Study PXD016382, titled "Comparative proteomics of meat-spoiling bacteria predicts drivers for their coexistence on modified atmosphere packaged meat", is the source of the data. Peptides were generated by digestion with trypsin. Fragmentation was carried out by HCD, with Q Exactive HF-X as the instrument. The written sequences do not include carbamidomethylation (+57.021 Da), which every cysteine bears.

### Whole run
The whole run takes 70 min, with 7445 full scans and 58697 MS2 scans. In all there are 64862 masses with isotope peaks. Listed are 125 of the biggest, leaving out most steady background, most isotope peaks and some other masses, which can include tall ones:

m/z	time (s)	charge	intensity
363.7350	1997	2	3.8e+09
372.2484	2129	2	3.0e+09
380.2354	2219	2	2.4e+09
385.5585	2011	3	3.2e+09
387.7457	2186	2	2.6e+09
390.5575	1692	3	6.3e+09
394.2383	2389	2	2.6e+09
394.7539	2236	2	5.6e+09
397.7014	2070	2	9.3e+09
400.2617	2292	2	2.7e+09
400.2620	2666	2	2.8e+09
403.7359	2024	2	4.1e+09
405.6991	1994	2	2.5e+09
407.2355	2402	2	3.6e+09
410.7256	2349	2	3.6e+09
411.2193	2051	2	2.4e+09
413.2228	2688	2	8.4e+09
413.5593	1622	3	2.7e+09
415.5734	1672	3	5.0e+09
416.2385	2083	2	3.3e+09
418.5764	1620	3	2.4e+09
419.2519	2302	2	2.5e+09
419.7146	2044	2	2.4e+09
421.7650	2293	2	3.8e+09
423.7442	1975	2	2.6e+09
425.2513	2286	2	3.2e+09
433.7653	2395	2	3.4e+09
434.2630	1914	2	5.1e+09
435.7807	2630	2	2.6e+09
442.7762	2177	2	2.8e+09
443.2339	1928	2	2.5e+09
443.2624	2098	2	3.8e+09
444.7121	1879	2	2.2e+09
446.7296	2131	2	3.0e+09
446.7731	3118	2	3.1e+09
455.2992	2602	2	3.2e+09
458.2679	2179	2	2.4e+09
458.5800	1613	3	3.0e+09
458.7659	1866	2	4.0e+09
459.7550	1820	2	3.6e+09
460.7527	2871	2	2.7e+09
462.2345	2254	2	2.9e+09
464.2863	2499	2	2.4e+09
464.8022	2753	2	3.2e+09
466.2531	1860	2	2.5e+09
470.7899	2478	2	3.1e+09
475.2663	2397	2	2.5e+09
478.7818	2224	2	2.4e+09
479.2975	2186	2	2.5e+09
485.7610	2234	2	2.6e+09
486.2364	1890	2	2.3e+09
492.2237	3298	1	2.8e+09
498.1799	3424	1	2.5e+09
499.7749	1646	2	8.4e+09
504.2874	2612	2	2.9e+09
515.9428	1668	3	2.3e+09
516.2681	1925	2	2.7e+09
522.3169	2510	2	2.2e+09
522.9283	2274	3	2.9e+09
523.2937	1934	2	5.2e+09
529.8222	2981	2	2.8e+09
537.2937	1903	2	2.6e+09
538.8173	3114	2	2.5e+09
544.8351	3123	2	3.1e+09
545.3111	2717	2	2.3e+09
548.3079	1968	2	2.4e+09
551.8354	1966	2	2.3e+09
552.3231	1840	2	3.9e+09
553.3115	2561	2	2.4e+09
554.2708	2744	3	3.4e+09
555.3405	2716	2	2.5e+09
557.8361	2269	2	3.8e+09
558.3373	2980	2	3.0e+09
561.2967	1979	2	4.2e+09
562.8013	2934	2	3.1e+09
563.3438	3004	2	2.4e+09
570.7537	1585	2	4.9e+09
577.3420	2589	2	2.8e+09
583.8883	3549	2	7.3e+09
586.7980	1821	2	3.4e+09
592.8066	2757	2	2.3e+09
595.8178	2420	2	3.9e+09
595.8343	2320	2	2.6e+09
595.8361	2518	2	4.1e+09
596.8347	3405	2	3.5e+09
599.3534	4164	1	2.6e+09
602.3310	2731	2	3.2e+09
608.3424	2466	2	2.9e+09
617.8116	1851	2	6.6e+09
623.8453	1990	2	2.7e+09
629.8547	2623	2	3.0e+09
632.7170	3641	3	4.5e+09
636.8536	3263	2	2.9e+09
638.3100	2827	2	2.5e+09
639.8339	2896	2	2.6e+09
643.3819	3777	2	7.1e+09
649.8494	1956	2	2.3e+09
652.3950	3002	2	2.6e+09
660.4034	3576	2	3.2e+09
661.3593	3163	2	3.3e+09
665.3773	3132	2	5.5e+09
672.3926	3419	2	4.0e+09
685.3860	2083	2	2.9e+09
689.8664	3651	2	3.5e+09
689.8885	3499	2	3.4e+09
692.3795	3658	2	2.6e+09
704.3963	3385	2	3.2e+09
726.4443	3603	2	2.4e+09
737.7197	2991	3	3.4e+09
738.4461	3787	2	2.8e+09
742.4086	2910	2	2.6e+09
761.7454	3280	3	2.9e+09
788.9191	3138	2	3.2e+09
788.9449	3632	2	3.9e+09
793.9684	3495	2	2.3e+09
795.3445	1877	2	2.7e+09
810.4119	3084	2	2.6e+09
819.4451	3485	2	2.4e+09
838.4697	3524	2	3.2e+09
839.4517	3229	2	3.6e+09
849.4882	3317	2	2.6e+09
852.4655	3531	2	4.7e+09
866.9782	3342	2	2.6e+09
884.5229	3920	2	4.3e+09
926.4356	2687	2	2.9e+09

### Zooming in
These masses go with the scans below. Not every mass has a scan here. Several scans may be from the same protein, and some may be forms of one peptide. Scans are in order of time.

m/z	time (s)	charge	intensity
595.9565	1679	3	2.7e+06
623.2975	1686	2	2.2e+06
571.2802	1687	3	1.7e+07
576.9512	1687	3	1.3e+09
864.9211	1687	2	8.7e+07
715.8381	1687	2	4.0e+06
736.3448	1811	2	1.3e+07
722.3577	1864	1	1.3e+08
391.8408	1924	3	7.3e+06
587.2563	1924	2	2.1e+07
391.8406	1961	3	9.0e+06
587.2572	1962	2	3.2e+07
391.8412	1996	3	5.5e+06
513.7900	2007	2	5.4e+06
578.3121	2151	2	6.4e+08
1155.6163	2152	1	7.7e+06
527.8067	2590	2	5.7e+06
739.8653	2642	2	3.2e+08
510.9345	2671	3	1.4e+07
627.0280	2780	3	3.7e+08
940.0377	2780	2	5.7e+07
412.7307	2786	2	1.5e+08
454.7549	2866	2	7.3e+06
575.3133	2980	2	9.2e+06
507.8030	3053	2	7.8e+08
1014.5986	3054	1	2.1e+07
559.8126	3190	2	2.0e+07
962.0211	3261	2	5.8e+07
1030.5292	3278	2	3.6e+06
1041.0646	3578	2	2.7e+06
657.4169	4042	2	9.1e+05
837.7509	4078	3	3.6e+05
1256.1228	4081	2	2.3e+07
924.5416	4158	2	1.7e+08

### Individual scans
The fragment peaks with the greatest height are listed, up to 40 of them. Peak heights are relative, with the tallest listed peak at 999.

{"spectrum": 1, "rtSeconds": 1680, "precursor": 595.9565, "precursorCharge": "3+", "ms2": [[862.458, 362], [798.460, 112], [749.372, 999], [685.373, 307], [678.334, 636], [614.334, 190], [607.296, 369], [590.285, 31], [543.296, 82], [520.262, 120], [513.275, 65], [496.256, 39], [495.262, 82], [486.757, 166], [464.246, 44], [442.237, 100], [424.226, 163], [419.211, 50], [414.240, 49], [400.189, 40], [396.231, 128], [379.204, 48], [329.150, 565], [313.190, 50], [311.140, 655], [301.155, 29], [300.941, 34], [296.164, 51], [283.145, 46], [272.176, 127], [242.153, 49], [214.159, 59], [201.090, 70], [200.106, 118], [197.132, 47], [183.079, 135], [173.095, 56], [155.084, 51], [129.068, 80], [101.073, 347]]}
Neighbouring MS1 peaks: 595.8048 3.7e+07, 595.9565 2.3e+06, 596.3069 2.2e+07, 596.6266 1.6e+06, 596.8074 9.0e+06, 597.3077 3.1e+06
Ranked matches: none found

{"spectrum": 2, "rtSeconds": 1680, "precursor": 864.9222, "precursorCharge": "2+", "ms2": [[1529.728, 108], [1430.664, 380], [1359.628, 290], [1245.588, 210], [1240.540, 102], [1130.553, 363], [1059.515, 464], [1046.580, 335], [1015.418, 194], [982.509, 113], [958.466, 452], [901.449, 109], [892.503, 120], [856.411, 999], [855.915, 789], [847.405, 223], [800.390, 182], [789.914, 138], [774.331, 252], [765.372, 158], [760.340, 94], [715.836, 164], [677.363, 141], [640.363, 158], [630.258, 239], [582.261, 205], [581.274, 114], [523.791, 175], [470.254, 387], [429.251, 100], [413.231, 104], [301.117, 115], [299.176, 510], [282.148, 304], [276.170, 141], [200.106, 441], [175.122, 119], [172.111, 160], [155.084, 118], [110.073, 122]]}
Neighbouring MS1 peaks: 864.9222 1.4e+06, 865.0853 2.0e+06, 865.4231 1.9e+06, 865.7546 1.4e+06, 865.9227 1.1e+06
Ranked matches:
- QAVANDATGTCGIGHTR - 99%
Source protein: Glutamine--fructose-6-phosphate aminotransferase [isomerizing] (glmS, A0A1D2L2N9)
Annotation: y1 (175.122) | y2 (276.170) | y3 (413.231) | y4 (470.254) | y6 (640.363) | y7 (800.390) | y8 (901.449) | y9 (958.466) | y10 (1059.515) | y11 (1130.553) | y12 (1245.588) | y13 (1359.628) | y14 (1430.664) | y14(2+) (715.836) | y15 (1529.728) | y15(2+) (765.372) | b2 (200.106) | b3 (299.176) | b3-NH3 (282.148) | b6-H2O (581.274) | b6-NH3 (582.261) | a2 (172.111) | prec-H2O(2+) (855.915) | prec-NH3(2+) (856.411) | internal-AND (301.117) | imm H (110.073)

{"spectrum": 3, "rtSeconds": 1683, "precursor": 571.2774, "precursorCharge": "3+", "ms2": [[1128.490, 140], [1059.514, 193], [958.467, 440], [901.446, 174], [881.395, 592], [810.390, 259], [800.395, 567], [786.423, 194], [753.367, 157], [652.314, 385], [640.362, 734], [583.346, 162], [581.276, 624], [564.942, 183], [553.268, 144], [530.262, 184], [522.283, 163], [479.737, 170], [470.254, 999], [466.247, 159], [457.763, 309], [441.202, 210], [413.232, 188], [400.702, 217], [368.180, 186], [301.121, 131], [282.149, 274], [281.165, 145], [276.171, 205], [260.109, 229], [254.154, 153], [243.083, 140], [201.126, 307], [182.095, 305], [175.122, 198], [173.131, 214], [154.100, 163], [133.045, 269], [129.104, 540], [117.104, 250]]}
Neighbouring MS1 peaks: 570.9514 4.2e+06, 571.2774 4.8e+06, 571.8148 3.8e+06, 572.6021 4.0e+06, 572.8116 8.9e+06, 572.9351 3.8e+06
Compared with scan 2, this peptide measures about 17.02 Da lighter. Recurring here: scan 2's y2, y3, y4, y6, y7, y8, y9 and y10. Shifted by that mass: that scan's b3 to 282.149.
Ranked matches:
- (-17.03)-QAVANDATGTCGIGHTR - 90%
Source protein: Glutamine--fructose-6-phosphate aminotransferase [isomerizing] (glmS, A0A1D2L2N9)
Annotation: y1 (175.122) | y2 (276.171) | y3 (413.232) | y4 (470.254) | y6 (640.362) | y7 (800.395) | y7(2+) (400.702) | y8 (901.446) | y9 (958.467) | y9(2+) (479.737) | y10 (1059.514) | y10(2+) (530.262) | b3 (282.149) | a3 (254.154) | internal-AND (301.121) | imm C(cam) (133.045)

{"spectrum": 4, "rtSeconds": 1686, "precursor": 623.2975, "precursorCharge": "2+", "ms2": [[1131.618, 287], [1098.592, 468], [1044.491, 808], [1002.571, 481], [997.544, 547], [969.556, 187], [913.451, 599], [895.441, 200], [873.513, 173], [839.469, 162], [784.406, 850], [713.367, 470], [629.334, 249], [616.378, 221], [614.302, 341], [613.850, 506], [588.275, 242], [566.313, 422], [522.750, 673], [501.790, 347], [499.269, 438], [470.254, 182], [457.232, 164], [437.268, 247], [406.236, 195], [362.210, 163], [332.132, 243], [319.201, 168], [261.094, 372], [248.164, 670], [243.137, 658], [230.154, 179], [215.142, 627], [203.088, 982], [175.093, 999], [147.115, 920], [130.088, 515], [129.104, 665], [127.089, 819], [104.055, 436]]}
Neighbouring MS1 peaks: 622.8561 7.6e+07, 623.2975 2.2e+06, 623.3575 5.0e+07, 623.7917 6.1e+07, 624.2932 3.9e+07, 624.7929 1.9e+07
Ranked matches:
- DATGTCGIGHTR - 60%
- something unlisted - 40%
Source protein: Glutamine--fructose-6-phosphate aminotransferase [isomerizing] (glmS, A0A1D2L2N9), if the peptide is right
Annotation: y4 (470.254) | y5-NH3 (566.313)

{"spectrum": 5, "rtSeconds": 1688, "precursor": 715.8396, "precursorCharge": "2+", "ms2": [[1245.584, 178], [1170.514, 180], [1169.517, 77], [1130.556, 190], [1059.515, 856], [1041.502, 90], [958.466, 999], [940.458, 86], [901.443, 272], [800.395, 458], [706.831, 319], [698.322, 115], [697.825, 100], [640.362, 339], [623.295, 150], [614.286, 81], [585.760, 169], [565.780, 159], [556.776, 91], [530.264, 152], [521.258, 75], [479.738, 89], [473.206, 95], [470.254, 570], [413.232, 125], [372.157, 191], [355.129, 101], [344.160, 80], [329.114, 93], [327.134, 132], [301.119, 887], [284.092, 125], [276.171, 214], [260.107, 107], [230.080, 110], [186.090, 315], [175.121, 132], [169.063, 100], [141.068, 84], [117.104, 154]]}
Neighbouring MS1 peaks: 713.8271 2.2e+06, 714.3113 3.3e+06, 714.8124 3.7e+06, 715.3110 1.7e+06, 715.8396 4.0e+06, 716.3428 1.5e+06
Compared with scan 2, the neutral mass is about 298.17 Da lighter. The two peak together, so the shorter may have broken off the longer in the ion source. The peaks in common include scan 2's y4, y6, y7, y8, y9, y10, y11 and y12.
Ranked matches:
- ANDATGTCGIGHTR - 99%
Source protein: Glutamine--fructose-6-phosphate aminotransferase [isomerizing] (glmS, A0A1D2L2N9)
Annotation: y1 (175.121) | y2 (276.171) | y3 (413.232) | y4 (470.254) | y6 (640.362) | y7 (800.395) | y8 (901.443) | y9 (958.466) | y9(2+) (479.738) | y10 (1059.515) | y10(2+) (530.264) | y11 (1130.556) | y11(2+) (565.780) | y12 (1245.584) | y12(2+) (623.295) | b2 (186.090) | b3 (301.119) | b4 (372.157) | b5 (473.206) | y9-H2O (940.458) | y10-H2O (1041.502) | y10-H2O(2+) (521.258) | y11-H2O(2+) (556.776) | y12-H2O(2+) (614.286) | b2-NH3 (169.063) | b3-NH3 (284.092) | b4-NH3 (355.129) | a4 (344.160) | prec-H2O(2+) (706.831) | internal-ND (230.080)

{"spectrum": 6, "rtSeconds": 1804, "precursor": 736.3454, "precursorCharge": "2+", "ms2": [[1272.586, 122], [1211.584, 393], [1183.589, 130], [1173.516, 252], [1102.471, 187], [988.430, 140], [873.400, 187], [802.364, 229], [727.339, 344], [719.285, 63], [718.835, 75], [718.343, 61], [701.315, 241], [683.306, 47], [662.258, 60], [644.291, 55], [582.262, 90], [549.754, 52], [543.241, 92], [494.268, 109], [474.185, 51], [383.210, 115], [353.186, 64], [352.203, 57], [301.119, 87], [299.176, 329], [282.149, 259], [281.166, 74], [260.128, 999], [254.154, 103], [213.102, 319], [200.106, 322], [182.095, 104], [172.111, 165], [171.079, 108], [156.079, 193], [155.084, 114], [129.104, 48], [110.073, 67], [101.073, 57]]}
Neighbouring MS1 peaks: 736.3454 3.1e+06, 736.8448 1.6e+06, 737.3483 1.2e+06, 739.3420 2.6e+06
Relative to scan 2, this peptide measures about 257.15 Da lighter. Shared peaks include scan 2's b2 and b3. Moved by the same mass: that scan's y3 to 156.079 (y1 here), y4 to 213.102 (y2 here), y6 to 383.210 (y4 here), y7 to 543.241 (y5 here), y8 to 644.291 (y6 here).
Ranked matches:
- QAVANDATGTCGIGH - 99%
Source protein: Glutamine--fructose-6-phosphate aminotransferase [isomerizing] (glmS, A0A1D2L2N9)
Annotation: y1 (156.079) | y2 (213.102) | y4 (383.210) | y5 (543.241) | y6 (644.291) | y7 (701.315) | y8 (802.364) | y9 (873.400) | y10 (988.430) | y11 (1102.471) | y12 (1173.516) | y13 (1272.586) | b2 (200.106) | b3 (299.176) | y7-H2O (683.306) | b2-H2O (182.095) | b3-H2O (281.166) | b3-NH3 (282.149) | b4-H2O (352.203) | b4-NH3 (353.186) | b6-NH3 (582.262) | a1 (101.073) | a2 (172.111) | prec-H2O(2+) (727.339) | internal-TGT (260.128) | internal-AND (301.119) | imm H (110.073)

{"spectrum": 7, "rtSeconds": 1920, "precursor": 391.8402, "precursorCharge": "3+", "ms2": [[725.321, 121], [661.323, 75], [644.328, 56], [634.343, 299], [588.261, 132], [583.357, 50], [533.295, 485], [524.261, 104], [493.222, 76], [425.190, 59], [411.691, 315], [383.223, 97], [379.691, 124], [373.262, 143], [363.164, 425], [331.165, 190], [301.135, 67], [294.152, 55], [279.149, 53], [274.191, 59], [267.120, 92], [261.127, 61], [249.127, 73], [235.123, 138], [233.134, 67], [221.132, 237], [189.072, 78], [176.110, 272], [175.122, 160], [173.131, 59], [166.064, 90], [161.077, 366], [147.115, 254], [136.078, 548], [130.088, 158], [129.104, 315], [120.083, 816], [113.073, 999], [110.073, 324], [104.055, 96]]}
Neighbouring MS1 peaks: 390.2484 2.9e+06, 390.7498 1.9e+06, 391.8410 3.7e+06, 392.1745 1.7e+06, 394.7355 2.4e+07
Ranked matches:
- GMYPHYMM(+15.99)K - 95%
- GMYPHYM(+15.99)MK - 5%
Positional isomers that this scan does not fully resolve.
Source protein: Glutamine--fructose-6-phosphate aminotransferase [isomerizing] (glmS, A0A1D2L2N9)
Annotation, assuming the first: y1 (147.115) | y2 (294.152) | y3 (425.190) | y4 (588.261) | y5 (725.321) | y5(2+) (363.164) | y6(2+) (411.691) | y7(2+) (493.222) | b2 (189.072) | y1-H2O (129.104) | y1-NH3 (130.088) | y4-CH4SO (524.261) | y5-CH4SO (661.323) | y5-CH4SO(2+) (331.165) | y6-CH4SO(2+) (379.691) | a2 (161.077) | imm M (104.055) | imm H (110.073) | imm Y (136.078)

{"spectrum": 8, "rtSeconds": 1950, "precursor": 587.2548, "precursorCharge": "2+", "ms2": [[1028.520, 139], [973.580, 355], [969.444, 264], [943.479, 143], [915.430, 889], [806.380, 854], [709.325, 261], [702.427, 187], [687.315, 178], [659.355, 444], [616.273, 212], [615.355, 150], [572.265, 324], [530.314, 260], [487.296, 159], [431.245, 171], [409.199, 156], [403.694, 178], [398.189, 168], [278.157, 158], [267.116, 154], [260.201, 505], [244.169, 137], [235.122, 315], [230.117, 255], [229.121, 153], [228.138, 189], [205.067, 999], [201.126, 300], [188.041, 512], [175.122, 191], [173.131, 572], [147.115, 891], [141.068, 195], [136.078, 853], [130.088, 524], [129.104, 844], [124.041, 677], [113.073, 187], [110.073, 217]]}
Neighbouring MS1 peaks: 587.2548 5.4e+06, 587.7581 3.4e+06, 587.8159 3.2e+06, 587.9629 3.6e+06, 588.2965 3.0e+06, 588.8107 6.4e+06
Ranked matches:
- GM(+15.99)YPHYMMK - 99%
Source protein: Glutamine--fructose-6-phosphate aminotransferase [isomerizing] (glmS, A0A1D2L2N9)
Annotation: y1 (147.115) | y2 (278.157) | y3 (409.199) | y4 (572.265) | y5 (709.325) | y6 (806.380) | y6(2+) (403.694) | y7 (969.444) | b2 (205.067) | y1-H2O (129.104) | y1-NH3 (130.088) | b2-CH4SO (141.068) | internal-YPH (398.189) | imm H (110.073) | imm Y (136.078)

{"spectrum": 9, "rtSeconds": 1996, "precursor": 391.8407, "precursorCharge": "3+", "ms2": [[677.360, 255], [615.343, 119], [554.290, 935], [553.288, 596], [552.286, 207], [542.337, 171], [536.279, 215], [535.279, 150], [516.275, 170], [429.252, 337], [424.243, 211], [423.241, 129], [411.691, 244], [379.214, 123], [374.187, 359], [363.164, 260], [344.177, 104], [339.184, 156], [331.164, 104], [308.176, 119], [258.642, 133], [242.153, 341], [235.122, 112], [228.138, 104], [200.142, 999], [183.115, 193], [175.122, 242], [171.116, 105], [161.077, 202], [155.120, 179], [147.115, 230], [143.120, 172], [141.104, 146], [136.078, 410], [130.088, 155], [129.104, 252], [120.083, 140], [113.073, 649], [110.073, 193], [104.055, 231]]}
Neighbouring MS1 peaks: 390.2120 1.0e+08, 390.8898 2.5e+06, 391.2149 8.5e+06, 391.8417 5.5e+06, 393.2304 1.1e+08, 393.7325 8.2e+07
Ranked matches:
- GMYPHYM(+15.99)MK - 50%
- GMYPHYMM(+15.99)K - 40%
Positional isomers that this scan does not fully resolve.
Source protein: Glutamine--fructose-6-phosphate aminotransferase [isomerizing] (glmS, A0A1D2L2N9)
Annotation, assuming the first: y1 (147.115) | y5(2+) (363.164) | y6(2+) (411.691) | y1-NH3 (130.088) | a2 (161.077) | imm M (104.055) | imm H (110.073) | imm Y (136.078)

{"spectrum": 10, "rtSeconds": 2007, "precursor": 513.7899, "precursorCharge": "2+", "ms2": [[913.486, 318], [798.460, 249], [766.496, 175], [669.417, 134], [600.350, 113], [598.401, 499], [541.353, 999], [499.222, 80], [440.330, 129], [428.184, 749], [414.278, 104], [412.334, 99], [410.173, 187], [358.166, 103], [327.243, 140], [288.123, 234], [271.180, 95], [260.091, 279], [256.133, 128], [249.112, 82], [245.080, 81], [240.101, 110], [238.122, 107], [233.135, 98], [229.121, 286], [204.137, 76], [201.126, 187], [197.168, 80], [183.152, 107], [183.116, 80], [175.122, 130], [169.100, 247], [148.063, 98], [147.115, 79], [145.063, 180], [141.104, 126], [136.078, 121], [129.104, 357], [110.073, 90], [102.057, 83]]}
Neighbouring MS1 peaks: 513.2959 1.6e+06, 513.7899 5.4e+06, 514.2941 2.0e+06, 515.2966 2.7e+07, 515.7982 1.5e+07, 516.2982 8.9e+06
Ranked matches:
- IDEQPGVIR - 99%
Source protein: Glutamine--fructose-6-phosphate aminotransferase [isomerizing] (glmS, A0A1D2L2N9)
Annotation: y1 (175.122) | y5 (541.353) | y5(2+) (271.180) | y6 (669.417) | y7 (798.460) | y8 (913.486) | b2 (229.121) | b3 (358.166) | a2 (201.126) | imm E (102.057)

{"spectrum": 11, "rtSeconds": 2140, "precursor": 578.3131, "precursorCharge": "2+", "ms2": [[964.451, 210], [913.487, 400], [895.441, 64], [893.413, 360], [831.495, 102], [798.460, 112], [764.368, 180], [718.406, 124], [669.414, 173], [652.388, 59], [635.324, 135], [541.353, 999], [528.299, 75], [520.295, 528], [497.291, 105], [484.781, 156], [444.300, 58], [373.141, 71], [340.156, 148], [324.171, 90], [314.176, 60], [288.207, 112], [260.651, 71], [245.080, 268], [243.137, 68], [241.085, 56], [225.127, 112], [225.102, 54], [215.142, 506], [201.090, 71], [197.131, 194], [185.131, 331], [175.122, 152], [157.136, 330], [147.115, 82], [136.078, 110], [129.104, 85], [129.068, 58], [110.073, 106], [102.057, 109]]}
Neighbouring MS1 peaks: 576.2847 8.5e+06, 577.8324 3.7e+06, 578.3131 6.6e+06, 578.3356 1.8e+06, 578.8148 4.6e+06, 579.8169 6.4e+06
Against scan 10, the neutral mass is about 129.05 Da heavier. Recurring here: scan 10's y1, y5, y6, y7 and y8.
Ranked matches:
- EIDEQPGVIR - 99%
Source protein: Glutamine--fructose-6-phosphate aminotransferase [isomerizing] (glmS, A0A1D2L2N9)
Annotation: y1 (175.122) | y2 (288.207) | y4 (444.300) | y5 (541.353) | y6 (669.414) | y7 (798.460) | y8 (913.487) | b2 (243.137) | y6-NH3 (652.388) | b2-H2O (225.127) | b3-H2O (340.156) | a1 (102.057) | a2 (215.142) | internal-DE (245.080) | internal-DEQ (373.141)

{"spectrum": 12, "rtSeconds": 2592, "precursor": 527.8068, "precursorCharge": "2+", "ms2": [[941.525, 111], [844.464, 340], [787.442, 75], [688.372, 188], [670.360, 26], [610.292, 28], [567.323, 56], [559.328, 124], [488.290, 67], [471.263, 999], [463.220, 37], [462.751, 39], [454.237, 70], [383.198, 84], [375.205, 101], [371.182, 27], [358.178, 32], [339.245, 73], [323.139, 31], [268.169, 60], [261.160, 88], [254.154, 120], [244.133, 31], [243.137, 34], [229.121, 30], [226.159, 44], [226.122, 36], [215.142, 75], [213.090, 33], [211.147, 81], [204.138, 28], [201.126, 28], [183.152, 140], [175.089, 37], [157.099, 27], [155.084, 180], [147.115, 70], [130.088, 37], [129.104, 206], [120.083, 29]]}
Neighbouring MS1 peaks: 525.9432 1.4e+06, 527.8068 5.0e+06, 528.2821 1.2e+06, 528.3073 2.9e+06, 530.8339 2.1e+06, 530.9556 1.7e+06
Ranked matches:
- EPRLALNNK - 90%
Source protein: Arsenical pump membrane protein (arsF, A0A1D2KQ43)
Annotation: y1 (147.115) | y2 (261.160) | y3 (375.205) | y4 (488.290) | y5 (559.328) | y1-H2O (129.104) | y1-NH3 (130.088) | y2-NH3 (244.133) | y3-NH3 (358.178) | y4-NH3 (471.263)

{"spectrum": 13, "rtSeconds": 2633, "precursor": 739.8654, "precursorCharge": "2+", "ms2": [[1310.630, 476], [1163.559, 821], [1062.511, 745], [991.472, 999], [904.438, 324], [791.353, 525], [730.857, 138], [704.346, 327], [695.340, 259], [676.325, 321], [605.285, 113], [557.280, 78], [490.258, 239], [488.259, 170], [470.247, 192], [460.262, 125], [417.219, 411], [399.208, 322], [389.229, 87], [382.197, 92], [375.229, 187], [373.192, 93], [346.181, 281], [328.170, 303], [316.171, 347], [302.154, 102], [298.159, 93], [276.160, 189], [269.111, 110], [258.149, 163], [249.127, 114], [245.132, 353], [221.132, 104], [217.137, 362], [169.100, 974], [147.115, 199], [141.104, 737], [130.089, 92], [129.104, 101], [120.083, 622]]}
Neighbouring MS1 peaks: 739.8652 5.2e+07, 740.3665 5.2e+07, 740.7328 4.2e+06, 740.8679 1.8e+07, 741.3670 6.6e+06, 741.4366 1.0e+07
Ranked matches:
- APFTASIDADDVEK - 99%
Source protein: Glutamine--fructose-6-phosphate aminotransferase [isomerizing] (glmS, A0A1D2L2N9)
Annotation: y1 (147.115) | y2 (276.160) | y3 (375.229) | y4 (490.258) | y5 (605.285) | y6 (676.325) | y7 (791.353) | y8 (904.438) | y9 (991.472) | y10 (1062.511) | y11 (1163.559) | y12 (1310.630) | y13(2+) (704.346) | b2 (169.100) | b3 (316.171) | b4 (417.219) | b5 (488.259) | y1-H2O (129.104) | y1-NH3 (130.089) | y2-H2O (258.149) | y13-H2O(2+) (695.340) | b3-H2O (298.159) | b4-H2O (399.208) | b5-H2O (470.247) | b6-H2O (557.280) | a2 (141.104) | a5 (460.262) | prec-H2O(2+) (730.857) | internal-PF-CO (217.137) | internal-FT-CO (221.132) | internal-PF (245.132) | internal-FT (249.127) | internal-PFT-H2O (328.170) | internal-PFT (346.181) | imm F (120.083)

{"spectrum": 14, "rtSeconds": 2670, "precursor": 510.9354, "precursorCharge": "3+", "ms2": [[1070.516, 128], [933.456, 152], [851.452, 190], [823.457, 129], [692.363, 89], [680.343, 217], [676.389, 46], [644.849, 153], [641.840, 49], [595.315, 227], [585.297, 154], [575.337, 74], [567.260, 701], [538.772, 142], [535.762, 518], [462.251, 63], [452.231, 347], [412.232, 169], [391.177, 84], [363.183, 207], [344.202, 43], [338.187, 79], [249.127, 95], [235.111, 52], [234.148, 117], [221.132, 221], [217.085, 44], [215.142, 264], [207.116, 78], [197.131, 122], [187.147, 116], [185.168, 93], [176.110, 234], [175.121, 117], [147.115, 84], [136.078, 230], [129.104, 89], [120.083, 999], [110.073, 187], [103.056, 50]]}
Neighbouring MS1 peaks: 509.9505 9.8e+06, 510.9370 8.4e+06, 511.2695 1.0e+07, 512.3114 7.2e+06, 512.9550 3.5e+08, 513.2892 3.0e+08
Ranked matches:
- FTIVHN(-17.03)GVIDNYR - 70%
- something unlisted - 30%
Source protein: Glutamine--fructose-6-phosphate aminotransferase [isomerizing] (glmS, A0A1D2L2N9), if the peptide is right
Annotation: y1 (175.121) | y2 (338.187) | y3 (452.231) | y4 (567.260) | y5 (680.343) | y8 (933.456) | y9 (1070.516) | y9(2+) (535.762) | y10(2+) (585.297) | y11(2+) (641.840) | y12(2+) (692.363) | b2 (249.127) | b8 (851.452) | b3-H2O (344.202) | a2 (221.132) | a8 (823.457) | internal-TI-CO (187.147) | internal-TI-H2O (197.131) | internal-TI (215.142) | internal-VHN(-17.03)G (391.177) | imm H (110.073) | imm F (120.083) | imm Y (136.078)

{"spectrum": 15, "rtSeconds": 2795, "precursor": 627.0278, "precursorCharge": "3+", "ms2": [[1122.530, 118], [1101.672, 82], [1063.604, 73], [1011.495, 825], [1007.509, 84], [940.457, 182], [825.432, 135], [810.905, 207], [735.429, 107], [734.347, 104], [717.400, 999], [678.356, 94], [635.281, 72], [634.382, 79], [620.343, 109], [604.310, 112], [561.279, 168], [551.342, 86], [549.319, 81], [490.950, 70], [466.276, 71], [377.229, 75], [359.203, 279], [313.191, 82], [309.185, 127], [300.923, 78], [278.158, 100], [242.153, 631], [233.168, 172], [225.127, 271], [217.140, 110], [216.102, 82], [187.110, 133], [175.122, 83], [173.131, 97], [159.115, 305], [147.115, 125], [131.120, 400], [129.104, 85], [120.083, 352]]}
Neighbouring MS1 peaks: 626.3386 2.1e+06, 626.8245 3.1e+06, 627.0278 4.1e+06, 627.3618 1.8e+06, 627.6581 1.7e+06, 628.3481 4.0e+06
Ranked matches:
- ALGHAAITLTNVPGSTLSR - 90%
Source protein: Glutamine--fructose-6-phosphate aminotransferase [isomerizing] (glmS, A0A1D2L2N9)
Annotation: y1 (175.122) | y6 (620.343) | y7 (717.400) | y7(2+) (359.203) | b3 (242.153) | b7 (634.382) | b8 (735.429) | b11 (1063.604) | b10-H2O(2+) (466.276)
Probably mixed in: LQADFETAVMK, charge 2, m/z 626.83; its peaks: y1 (147.115) | y2 (278.158) | b3 (313.191) | y3 (377.229) | y5 (549.319) | y6 (678.356) | y7 (825.432) | y8 (940.457) | y9 (1011.495)

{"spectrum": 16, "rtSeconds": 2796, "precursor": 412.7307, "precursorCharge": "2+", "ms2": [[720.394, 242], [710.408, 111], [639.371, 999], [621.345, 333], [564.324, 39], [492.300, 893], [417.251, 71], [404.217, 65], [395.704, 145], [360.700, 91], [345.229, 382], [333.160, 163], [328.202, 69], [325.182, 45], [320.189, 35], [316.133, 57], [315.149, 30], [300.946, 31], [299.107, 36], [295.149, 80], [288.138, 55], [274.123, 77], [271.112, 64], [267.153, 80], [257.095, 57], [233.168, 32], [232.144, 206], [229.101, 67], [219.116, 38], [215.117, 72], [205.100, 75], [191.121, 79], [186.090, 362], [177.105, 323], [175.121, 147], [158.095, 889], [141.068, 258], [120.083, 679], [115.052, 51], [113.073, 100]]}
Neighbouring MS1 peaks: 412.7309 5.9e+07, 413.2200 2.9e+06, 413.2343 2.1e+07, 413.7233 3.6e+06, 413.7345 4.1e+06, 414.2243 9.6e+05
Ranked matches:
- NAFFLGR - 99%
Source protein: Glutamine--fructose-6-phosphate aminotransferase [isomerizing] (glmS, A0A1D2L2N9)
Annotation: y1 (175.121) | y2 (232.144) | y3 (345.229) | y4 (492.300) | y5 (639.371) | y5(2+) (320.189) | y6 (710.408) | b2 (186.090) | b3 (333.160) | y2-NH3 (215.117) | y3-NH3 (328.202) | b3-H2O (315.149) | b3-NH3 (316.133) | a2 (158.095) | prec-NH3(2+) (404.217) | internal-AF-CO (191.121) | internal-AF (219.116) | internal-FF-CO (267.153) | internal-FF (295.149) | imm F (120.083)

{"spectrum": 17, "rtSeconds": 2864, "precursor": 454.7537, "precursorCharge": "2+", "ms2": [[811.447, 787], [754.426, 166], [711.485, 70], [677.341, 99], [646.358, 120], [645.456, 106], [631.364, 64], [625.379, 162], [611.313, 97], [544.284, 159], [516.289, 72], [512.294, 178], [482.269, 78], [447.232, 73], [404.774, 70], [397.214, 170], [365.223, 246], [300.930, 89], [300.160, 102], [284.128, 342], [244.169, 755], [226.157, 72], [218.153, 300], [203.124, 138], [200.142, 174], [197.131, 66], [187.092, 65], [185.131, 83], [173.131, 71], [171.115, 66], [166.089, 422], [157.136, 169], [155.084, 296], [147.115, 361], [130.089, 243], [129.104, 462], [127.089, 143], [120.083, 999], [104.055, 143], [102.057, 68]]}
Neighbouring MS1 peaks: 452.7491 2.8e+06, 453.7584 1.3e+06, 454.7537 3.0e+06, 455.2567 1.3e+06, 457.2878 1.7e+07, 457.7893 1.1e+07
Ranked matches:
- PGELFFAK - 99%
Source protein: Glutamine--fructose-6-phosphate aminotransferase [isomerizing] (glmS, A0A1D2L2N9)
Annotation: y1 (147.115) | y2 (218.153) | y3 (365.223) | y4 (512.294) | y5 (625.379) | y6 (754.426) | y7 (811.447) | b2 (155.084) | b3 (284.128) | b4 (397.214) | b5 (544.284) | y1-H2O (129.104) | y1-NH3 (130.089) | y2-H2O (200.142) | a2 (127.089) | a5 (516.289) | internal-GEL (300.160) | internal-GELF (447.232) | imm E (102.057) | imm F (120.083)

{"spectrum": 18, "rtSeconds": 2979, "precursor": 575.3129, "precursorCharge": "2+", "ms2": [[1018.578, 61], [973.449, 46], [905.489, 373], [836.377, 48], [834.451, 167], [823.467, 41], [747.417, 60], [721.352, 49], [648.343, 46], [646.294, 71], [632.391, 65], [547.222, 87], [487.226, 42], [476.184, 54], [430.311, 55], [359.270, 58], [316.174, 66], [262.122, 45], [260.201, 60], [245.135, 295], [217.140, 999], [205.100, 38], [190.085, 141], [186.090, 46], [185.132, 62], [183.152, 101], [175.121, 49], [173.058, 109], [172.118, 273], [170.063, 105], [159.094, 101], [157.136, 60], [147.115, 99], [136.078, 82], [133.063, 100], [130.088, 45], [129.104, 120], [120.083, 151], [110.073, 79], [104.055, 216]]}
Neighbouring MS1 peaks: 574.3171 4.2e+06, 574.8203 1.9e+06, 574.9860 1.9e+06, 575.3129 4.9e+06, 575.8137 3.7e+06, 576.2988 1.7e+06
Ranked matches:
- MLASDAMAVIK - 99%
Source protein: Glutamine--fructose-6-phosphate aminotransferase [isomerizing] (glmS, A0A1D2L2N9)
Annotation: y1 (147.115) | y2 (260.201) | y3 (359.270) | y4 (430.311) | y6 (632.391) | y7 (747.417) | y8 (834.451) | y9 (905.489) | y10 (1018.578) | b2 (245.135) | b3 (316.174) | y1-H2O (129.104) | y1-NH3 (130.088) | a2 (217.140) | internal-LA-CO (157.136) | internal-LA (185.132) | imm M (104.055)

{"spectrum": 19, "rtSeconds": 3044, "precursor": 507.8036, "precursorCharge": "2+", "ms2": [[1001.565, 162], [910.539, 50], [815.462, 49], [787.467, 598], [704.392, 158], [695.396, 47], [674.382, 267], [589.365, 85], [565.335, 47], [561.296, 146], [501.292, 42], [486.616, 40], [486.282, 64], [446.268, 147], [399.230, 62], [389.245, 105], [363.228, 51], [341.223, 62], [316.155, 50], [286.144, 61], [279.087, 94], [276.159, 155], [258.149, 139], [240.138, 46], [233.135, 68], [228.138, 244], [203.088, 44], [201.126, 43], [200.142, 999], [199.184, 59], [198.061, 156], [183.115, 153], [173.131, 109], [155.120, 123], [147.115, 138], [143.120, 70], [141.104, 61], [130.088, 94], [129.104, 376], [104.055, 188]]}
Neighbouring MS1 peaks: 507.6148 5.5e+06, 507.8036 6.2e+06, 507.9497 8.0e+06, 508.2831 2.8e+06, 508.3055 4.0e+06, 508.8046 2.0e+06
Ranked matches:
- NILLDGLEK - 99%
Source protein: Glutamine--fructose-6-phosphate aminotransferase [isomerizing] (glmS, A0A1D2L2N9)
Annotation: y1 (147.115) | y2 (276.159) | y3 (389.245) | y4 (446.268) | y5 (561.296) | y6 (674.382) | y7 (787.467) | b2 (228.138) | b3 (341.223) | y1-H2O (129.104) | y1-NH3 (130.088) | y2-H2O (258.149) | a2 (200.142) | internal-LDG (286.144) | internal-LLDG (399.230)

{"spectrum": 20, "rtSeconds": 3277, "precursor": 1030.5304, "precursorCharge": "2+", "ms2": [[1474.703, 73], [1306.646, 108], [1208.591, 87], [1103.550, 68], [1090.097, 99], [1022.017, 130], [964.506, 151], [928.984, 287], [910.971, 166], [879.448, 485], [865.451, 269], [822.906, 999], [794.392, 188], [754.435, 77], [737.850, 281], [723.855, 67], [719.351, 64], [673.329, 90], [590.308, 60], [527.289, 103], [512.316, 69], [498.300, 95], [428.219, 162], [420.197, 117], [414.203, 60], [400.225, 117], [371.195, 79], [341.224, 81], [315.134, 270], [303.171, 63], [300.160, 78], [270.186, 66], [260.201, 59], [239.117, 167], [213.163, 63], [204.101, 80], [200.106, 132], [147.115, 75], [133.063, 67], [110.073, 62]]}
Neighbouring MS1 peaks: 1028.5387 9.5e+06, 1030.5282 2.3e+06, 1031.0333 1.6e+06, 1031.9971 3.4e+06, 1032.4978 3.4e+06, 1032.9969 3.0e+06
Ranked matches:
- AQDIVQVHDMAHELGIVAN - 99%
Source protein: Glutamine--fructose-6-phosphate aminotransferase [isomerizing] (glmS, A0A1D2L2N9)
Annotation: y1 (133.063) | y2 (204.101) | y3 (303.171) | y12 (1306.646) | b2 (200.106) | b3 (315.134) | b4 (428.219) | b5 (527.289) | b11 (1208.591) | b12(2+) (673.329) | b13 (1474.703) | b13(2+) (737.850) | b14(2+) (794.392) | b15(2+) (822.906) | b16(2+) (879.448) | b17(2+) (928.984) | b18(2+) (964.506) | a4 (400.225) | prec-NH3(2+) (1022.017) | internal-IV (213.163) | internal-GIV (270.186) | internal-ELG (300.160) | internal-IVQ (341.224) | imm H (110.073)

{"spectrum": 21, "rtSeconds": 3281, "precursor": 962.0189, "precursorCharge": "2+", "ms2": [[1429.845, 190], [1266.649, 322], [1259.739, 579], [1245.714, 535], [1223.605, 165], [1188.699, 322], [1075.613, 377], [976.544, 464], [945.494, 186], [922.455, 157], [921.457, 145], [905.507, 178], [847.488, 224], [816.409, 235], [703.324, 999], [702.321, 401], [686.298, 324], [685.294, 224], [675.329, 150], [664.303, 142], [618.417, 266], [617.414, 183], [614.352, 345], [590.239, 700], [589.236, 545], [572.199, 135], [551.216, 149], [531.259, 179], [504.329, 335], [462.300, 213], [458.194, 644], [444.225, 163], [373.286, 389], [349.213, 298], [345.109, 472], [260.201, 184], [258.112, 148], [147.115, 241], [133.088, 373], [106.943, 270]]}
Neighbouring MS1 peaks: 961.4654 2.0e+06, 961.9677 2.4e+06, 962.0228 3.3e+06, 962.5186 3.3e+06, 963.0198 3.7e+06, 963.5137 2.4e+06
Ranked matches:
- GYDSAGIALVADQTVITTK - 99%
Source protein: Glutamine--fructose-6-phosphate aminotransferase [isomerizing] (glmS, A0A1D2L2N9)
Annotation: y1 (147.115) | y3 (349.213) | y4 (462.300) | y8 (905.507) | y9 (976.544) | y10 (1075.613) | y11 (1188.699) | y12 (1259.739) | y14 (1429.845) | b6 (551.216) | b7 (664.303)

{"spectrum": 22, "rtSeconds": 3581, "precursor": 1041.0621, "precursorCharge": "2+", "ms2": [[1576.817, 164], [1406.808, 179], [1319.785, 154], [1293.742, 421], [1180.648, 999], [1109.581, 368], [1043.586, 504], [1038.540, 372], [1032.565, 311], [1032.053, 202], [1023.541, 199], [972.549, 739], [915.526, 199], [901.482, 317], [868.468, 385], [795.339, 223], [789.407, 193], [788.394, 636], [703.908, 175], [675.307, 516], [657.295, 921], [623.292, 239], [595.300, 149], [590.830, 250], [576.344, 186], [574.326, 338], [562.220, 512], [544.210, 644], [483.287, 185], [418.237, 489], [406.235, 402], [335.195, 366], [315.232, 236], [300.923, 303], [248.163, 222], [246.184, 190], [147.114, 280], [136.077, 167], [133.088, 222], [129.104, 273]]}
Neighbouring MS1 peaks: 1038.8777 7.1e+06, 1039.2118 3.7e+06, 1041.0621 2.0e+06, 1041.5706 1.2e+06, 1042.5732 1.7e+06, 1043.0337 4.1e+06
Ranked matches:
- EADYT(-18.01)LLLHAGPEIAVASTK - 40%
- EAD(-18.01)YTLLLHAGPEIAVASTK - 30%
- E(-18.01)ADYTLLLHAGPEIAVASTK - 15%
Positional isomers that this scan does not fully resolve.
Source protein: Glutamine--fructose-6-phosphate aminotransferase [isomerizing] (glmS, A0A1D2L2N9)
Annotation, assuming the first: y1 (147.114) | y2 (248.163) | y3 (335.195) | y4 (406.235) | y6 (576.344) | y9 (915.526) | y10 (972.549) | y11 (1043.586) | y12 (1180.648) | y12(2+) (590.830) | y13 (1293.742) | y14 (1406.808) | y14(2+) (703.908) | b5 (562.220) | b6 (675.307) | b7 (788.394) | b8 (901.482) | b9 (1038.540) | b10 (1109.581) | b15 (1576.817) | y1-H2O (129.104) | b5-H2O (544.210) | b6-H2O (657.295) | prec-H2O(2+) (1032.053) | imm Y (136.077)

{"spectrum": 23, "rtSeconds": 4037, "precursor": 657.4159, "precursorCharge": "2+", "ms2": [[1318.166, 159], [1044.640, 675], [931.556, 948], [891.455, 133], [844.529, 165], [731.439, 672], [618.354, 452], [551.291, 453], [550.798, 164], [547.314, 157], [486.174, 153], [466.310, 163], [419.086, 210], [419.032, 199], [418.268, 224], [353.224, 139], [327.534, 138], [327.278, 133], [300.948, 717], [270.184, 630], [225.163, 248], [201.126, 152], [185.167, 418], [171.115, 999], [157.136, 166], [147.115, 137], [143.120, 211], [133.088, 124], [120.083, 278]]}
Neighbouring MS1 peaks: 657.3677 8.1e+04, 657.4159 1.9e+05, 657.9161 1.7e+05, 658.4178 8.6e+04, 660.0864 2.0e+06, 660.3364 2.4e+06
Ranked matches:
- VAVLSILAETLGK - 99%
Source protein: Glutamine--fructose-6-phosphate aminotransferase [isomerizing] (glmS, A0A1D2L2N9)
Annotation: y1 (147.115) | y4 (418.268) | y5 (547.314) | y6 (618.354) | y7 (731.439) | y8 (844.529) | y9 (931.556) | y10 (1044.640) | b2 (171.115) | b3 (270.184) | a2 (143.120) | internal-LS (201.126)

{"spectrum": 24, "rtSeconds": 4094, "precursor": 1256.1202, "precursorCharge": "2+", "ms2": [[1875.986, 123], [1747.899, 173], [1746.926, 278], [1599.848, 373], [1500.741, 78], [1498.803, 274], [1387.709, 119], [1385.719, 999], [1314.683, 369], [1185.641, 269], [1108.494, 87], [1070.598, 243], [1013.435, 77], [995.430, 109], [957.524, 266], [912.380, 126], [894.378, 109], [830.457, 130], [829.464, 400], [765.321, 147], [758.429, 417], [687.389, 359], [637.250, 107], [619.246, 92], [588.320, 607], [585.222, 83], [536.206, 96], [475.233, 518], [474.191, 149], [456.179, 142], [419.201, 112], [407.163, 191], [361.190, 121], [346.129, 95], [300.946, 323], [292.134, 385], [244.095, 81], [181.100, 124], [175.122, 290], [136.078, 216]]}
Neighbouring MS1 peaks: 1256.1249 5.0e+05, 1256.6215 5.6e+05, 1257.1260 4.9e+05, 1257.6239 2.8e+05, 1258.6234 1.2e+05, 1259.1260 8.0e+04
Ranked matches:
- YQDETGAFTIAEDLQAAVINADR - 99%
Source protein: Glutamine--fructose-6-phosphate aminotransferase [isomerizing] (glmS, A0A1D2L2N9)
Annotation: y1 (175.122) | y3 (361.190) | y4 (475.233) | y5 (588.320) | y6 (687.389) | y7 (758.429) | y8 (829.464) | y9 (957.524) | y10 (1070.598) | y11 (1185.641) | y12 (1314.683) | y13 (1385.719) | y14 (1498.803) | y15 (1599.848) | y16 (1746.926) | b2 (292.134) | b3 (407.163) | b4 (536.206) | b5 (637.250) | b7 (765.321) | b8 (912.380) | b9 (1013.435) | b5-H2O (619.246) | b8-H2O (894.378) | b9-H2O (995.430) | b10-H2O (1108.494) | internal-QD (244.095) | internal-DET (346.129) | internal-QDET (474.191) | imm Y (136.078)

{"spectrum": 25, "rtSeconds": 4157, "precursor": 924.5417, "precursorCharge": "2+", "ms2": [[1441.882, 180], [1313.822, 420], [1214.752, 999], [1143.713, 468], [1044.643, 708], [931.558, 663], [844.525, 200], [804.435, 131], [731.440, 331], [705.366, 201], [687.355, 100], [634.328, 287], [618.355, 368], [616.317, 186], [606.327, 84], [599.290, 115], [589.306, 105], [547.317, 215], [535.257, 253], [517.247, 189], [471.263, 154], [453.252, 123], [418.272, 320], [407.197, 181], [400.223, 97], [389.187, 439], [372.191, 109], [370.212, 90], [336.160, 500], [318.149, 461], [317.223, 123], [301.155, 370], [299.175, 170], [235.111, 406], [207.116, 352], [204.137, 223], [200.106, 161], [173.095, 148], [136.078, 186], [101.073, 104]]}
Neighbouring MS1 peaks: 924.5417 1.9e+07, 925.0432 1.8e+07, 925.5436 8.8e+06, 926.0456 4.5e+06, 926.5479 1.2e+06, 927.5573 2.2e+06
Compared with scan 23, the neutral mass is about 534.25 Da heavier. Shared peaks include that scan's y4, y5, y6, y7, y8, y9 and y10. Moved by the same mass: that scan's b2 to 705.366 (b7 here), b3 to 804.435 (b8 here).
Ranked matches:
- AYTAQVAVLSILAETLGK - 99%
Source protein: Glutamine--fructose-6-phosphate aminotransferase [isomerizing] (glmS, A0A1D2L2N9)
Annotation: y2 (204.137) | y3 (317.223) | y4 (418.272) | y5 (547.317) | y6 (618.355) | y7 (731.440) | y8 (844.525) | y9 (931.558) | y10 (1044.643) | y11 (1143.713) | y12 (1214.752) | y13 (1313.822) | y14 (1441.882) | b2 (235.111) | b3 (336.160) | b4 (407.197) | b5 (535.257) | b6 (634.328) | b7 (705.366) | b8 (804.435) | b3-H2O (318.149) | b4-H2O (389.187) | b5-H2O (517.247) | b6-H2O (616.317) | b7-H2O (687.355) | a2 (207.116) | internal-TA (173.095) | internal-AQ (200.106) | internal-AQV (299.175) | internal-TAQ (301.155) | internal-AQVA (370.212) | internal-TAQV (400.223) | imm Q (101.073) | imm Y (136.078)

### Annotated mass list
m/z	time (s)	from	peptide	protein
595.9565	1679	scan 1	no label	-
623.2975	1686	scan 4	DATGTCGIGHTR (uncertain)	glmS, if the peptide is right
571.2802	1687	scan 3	(-17.03)-QAVANDATGTCGIGHTR	glmS
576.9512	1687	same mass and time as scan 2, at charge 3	QAVANDATGTCGIGHTR	glmS
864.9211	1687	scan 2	QAVANDATGTCGIGHTR	glmS
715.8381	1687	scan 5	ANDATGTCGIGHTR	glmS
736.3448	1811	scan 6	QAVANDATGTCGIGH	glmS
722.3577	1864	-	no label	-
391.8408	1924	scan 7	GMYPHYMM(+15.99)K (site uncertain)	glmS
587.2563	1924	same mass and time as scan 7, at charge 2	GMYPHYMM(+15.99)K (site uncertain)	glmS
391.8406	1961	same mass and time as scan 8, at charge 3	GM(+15.99)YPHYMMK	glmS
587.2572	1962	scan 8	GM(+15.99)YPHYMMK	glmS
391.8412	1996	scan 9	GMYPHYM(+15.99)MK (site uncertain)	glmS
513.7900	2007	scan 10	IDEQPGVIR	glmS
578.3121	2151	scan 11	EIDEQPGVIR	glmS
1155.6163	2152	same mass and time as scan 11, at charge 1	EIDEQPGVIR	glmS
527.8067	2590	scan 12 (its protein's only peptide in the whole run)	EPRLALNNK	arsF (rests on one peptide)
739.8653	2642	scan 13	APFTASIDADDVEK	glmS
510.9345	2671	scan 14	FTIVHN(-17.03)GVIDNYR (uncertain)	glmS, if the peptide is right
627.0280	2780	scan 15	ALGHAAITLTNVPGSTLSR	glmS
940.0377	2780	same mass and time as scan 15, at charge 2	ALGHAAITLTNVPGSTLSR	glmS
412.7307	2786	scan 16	NAFFLGR	glmS
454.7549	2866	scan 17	PGELFFAK	glmS
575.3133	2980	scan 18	MLASDAMAVIK	glmS
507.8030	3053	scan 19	NILLDGLEK	glmS
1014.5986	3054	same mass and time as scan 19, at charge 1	NILLDGLEK	glmS
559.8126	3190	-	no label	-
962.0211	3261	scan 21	GYDSAGIALVADQTVITTK	glmS
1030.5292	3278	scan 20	AQDIVQVHDMAHELGIVAN	glmS
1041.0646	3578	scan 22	EADYT(-18.01)LLLHAGPEIAVASTK (site uncertain)	glmS
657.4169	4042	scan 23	VAVLSILAETLGK	glmS
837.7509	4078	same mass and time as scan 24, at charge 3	YQDETGAFTIAEDLQAAVINADR	glmS
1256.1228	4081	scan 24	YQDETGAFTIAEDLQAAVINADR	glmS
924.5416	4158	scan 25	AYTAQVAVLSILAETLGK	glmS

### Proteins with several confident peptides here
- Scans 2, 3, 5, 6, 7, 8, 9, 10, 11, 13, 15, 16, 17, 18, 19, 20, 21, 22, 23, 24 and 25: 18 peptides of Glutamine--fructose-6-phosphate aminotransferase [isomerizing] (glmS, A0A1D2L2N9). These scans cover residues 15-23, 28-46, 56-72, 166-173, 188-198, 233-265, 271-293, 363-438 and 463-469 of its 601 residues. Scans 4 and 14 may belong here too.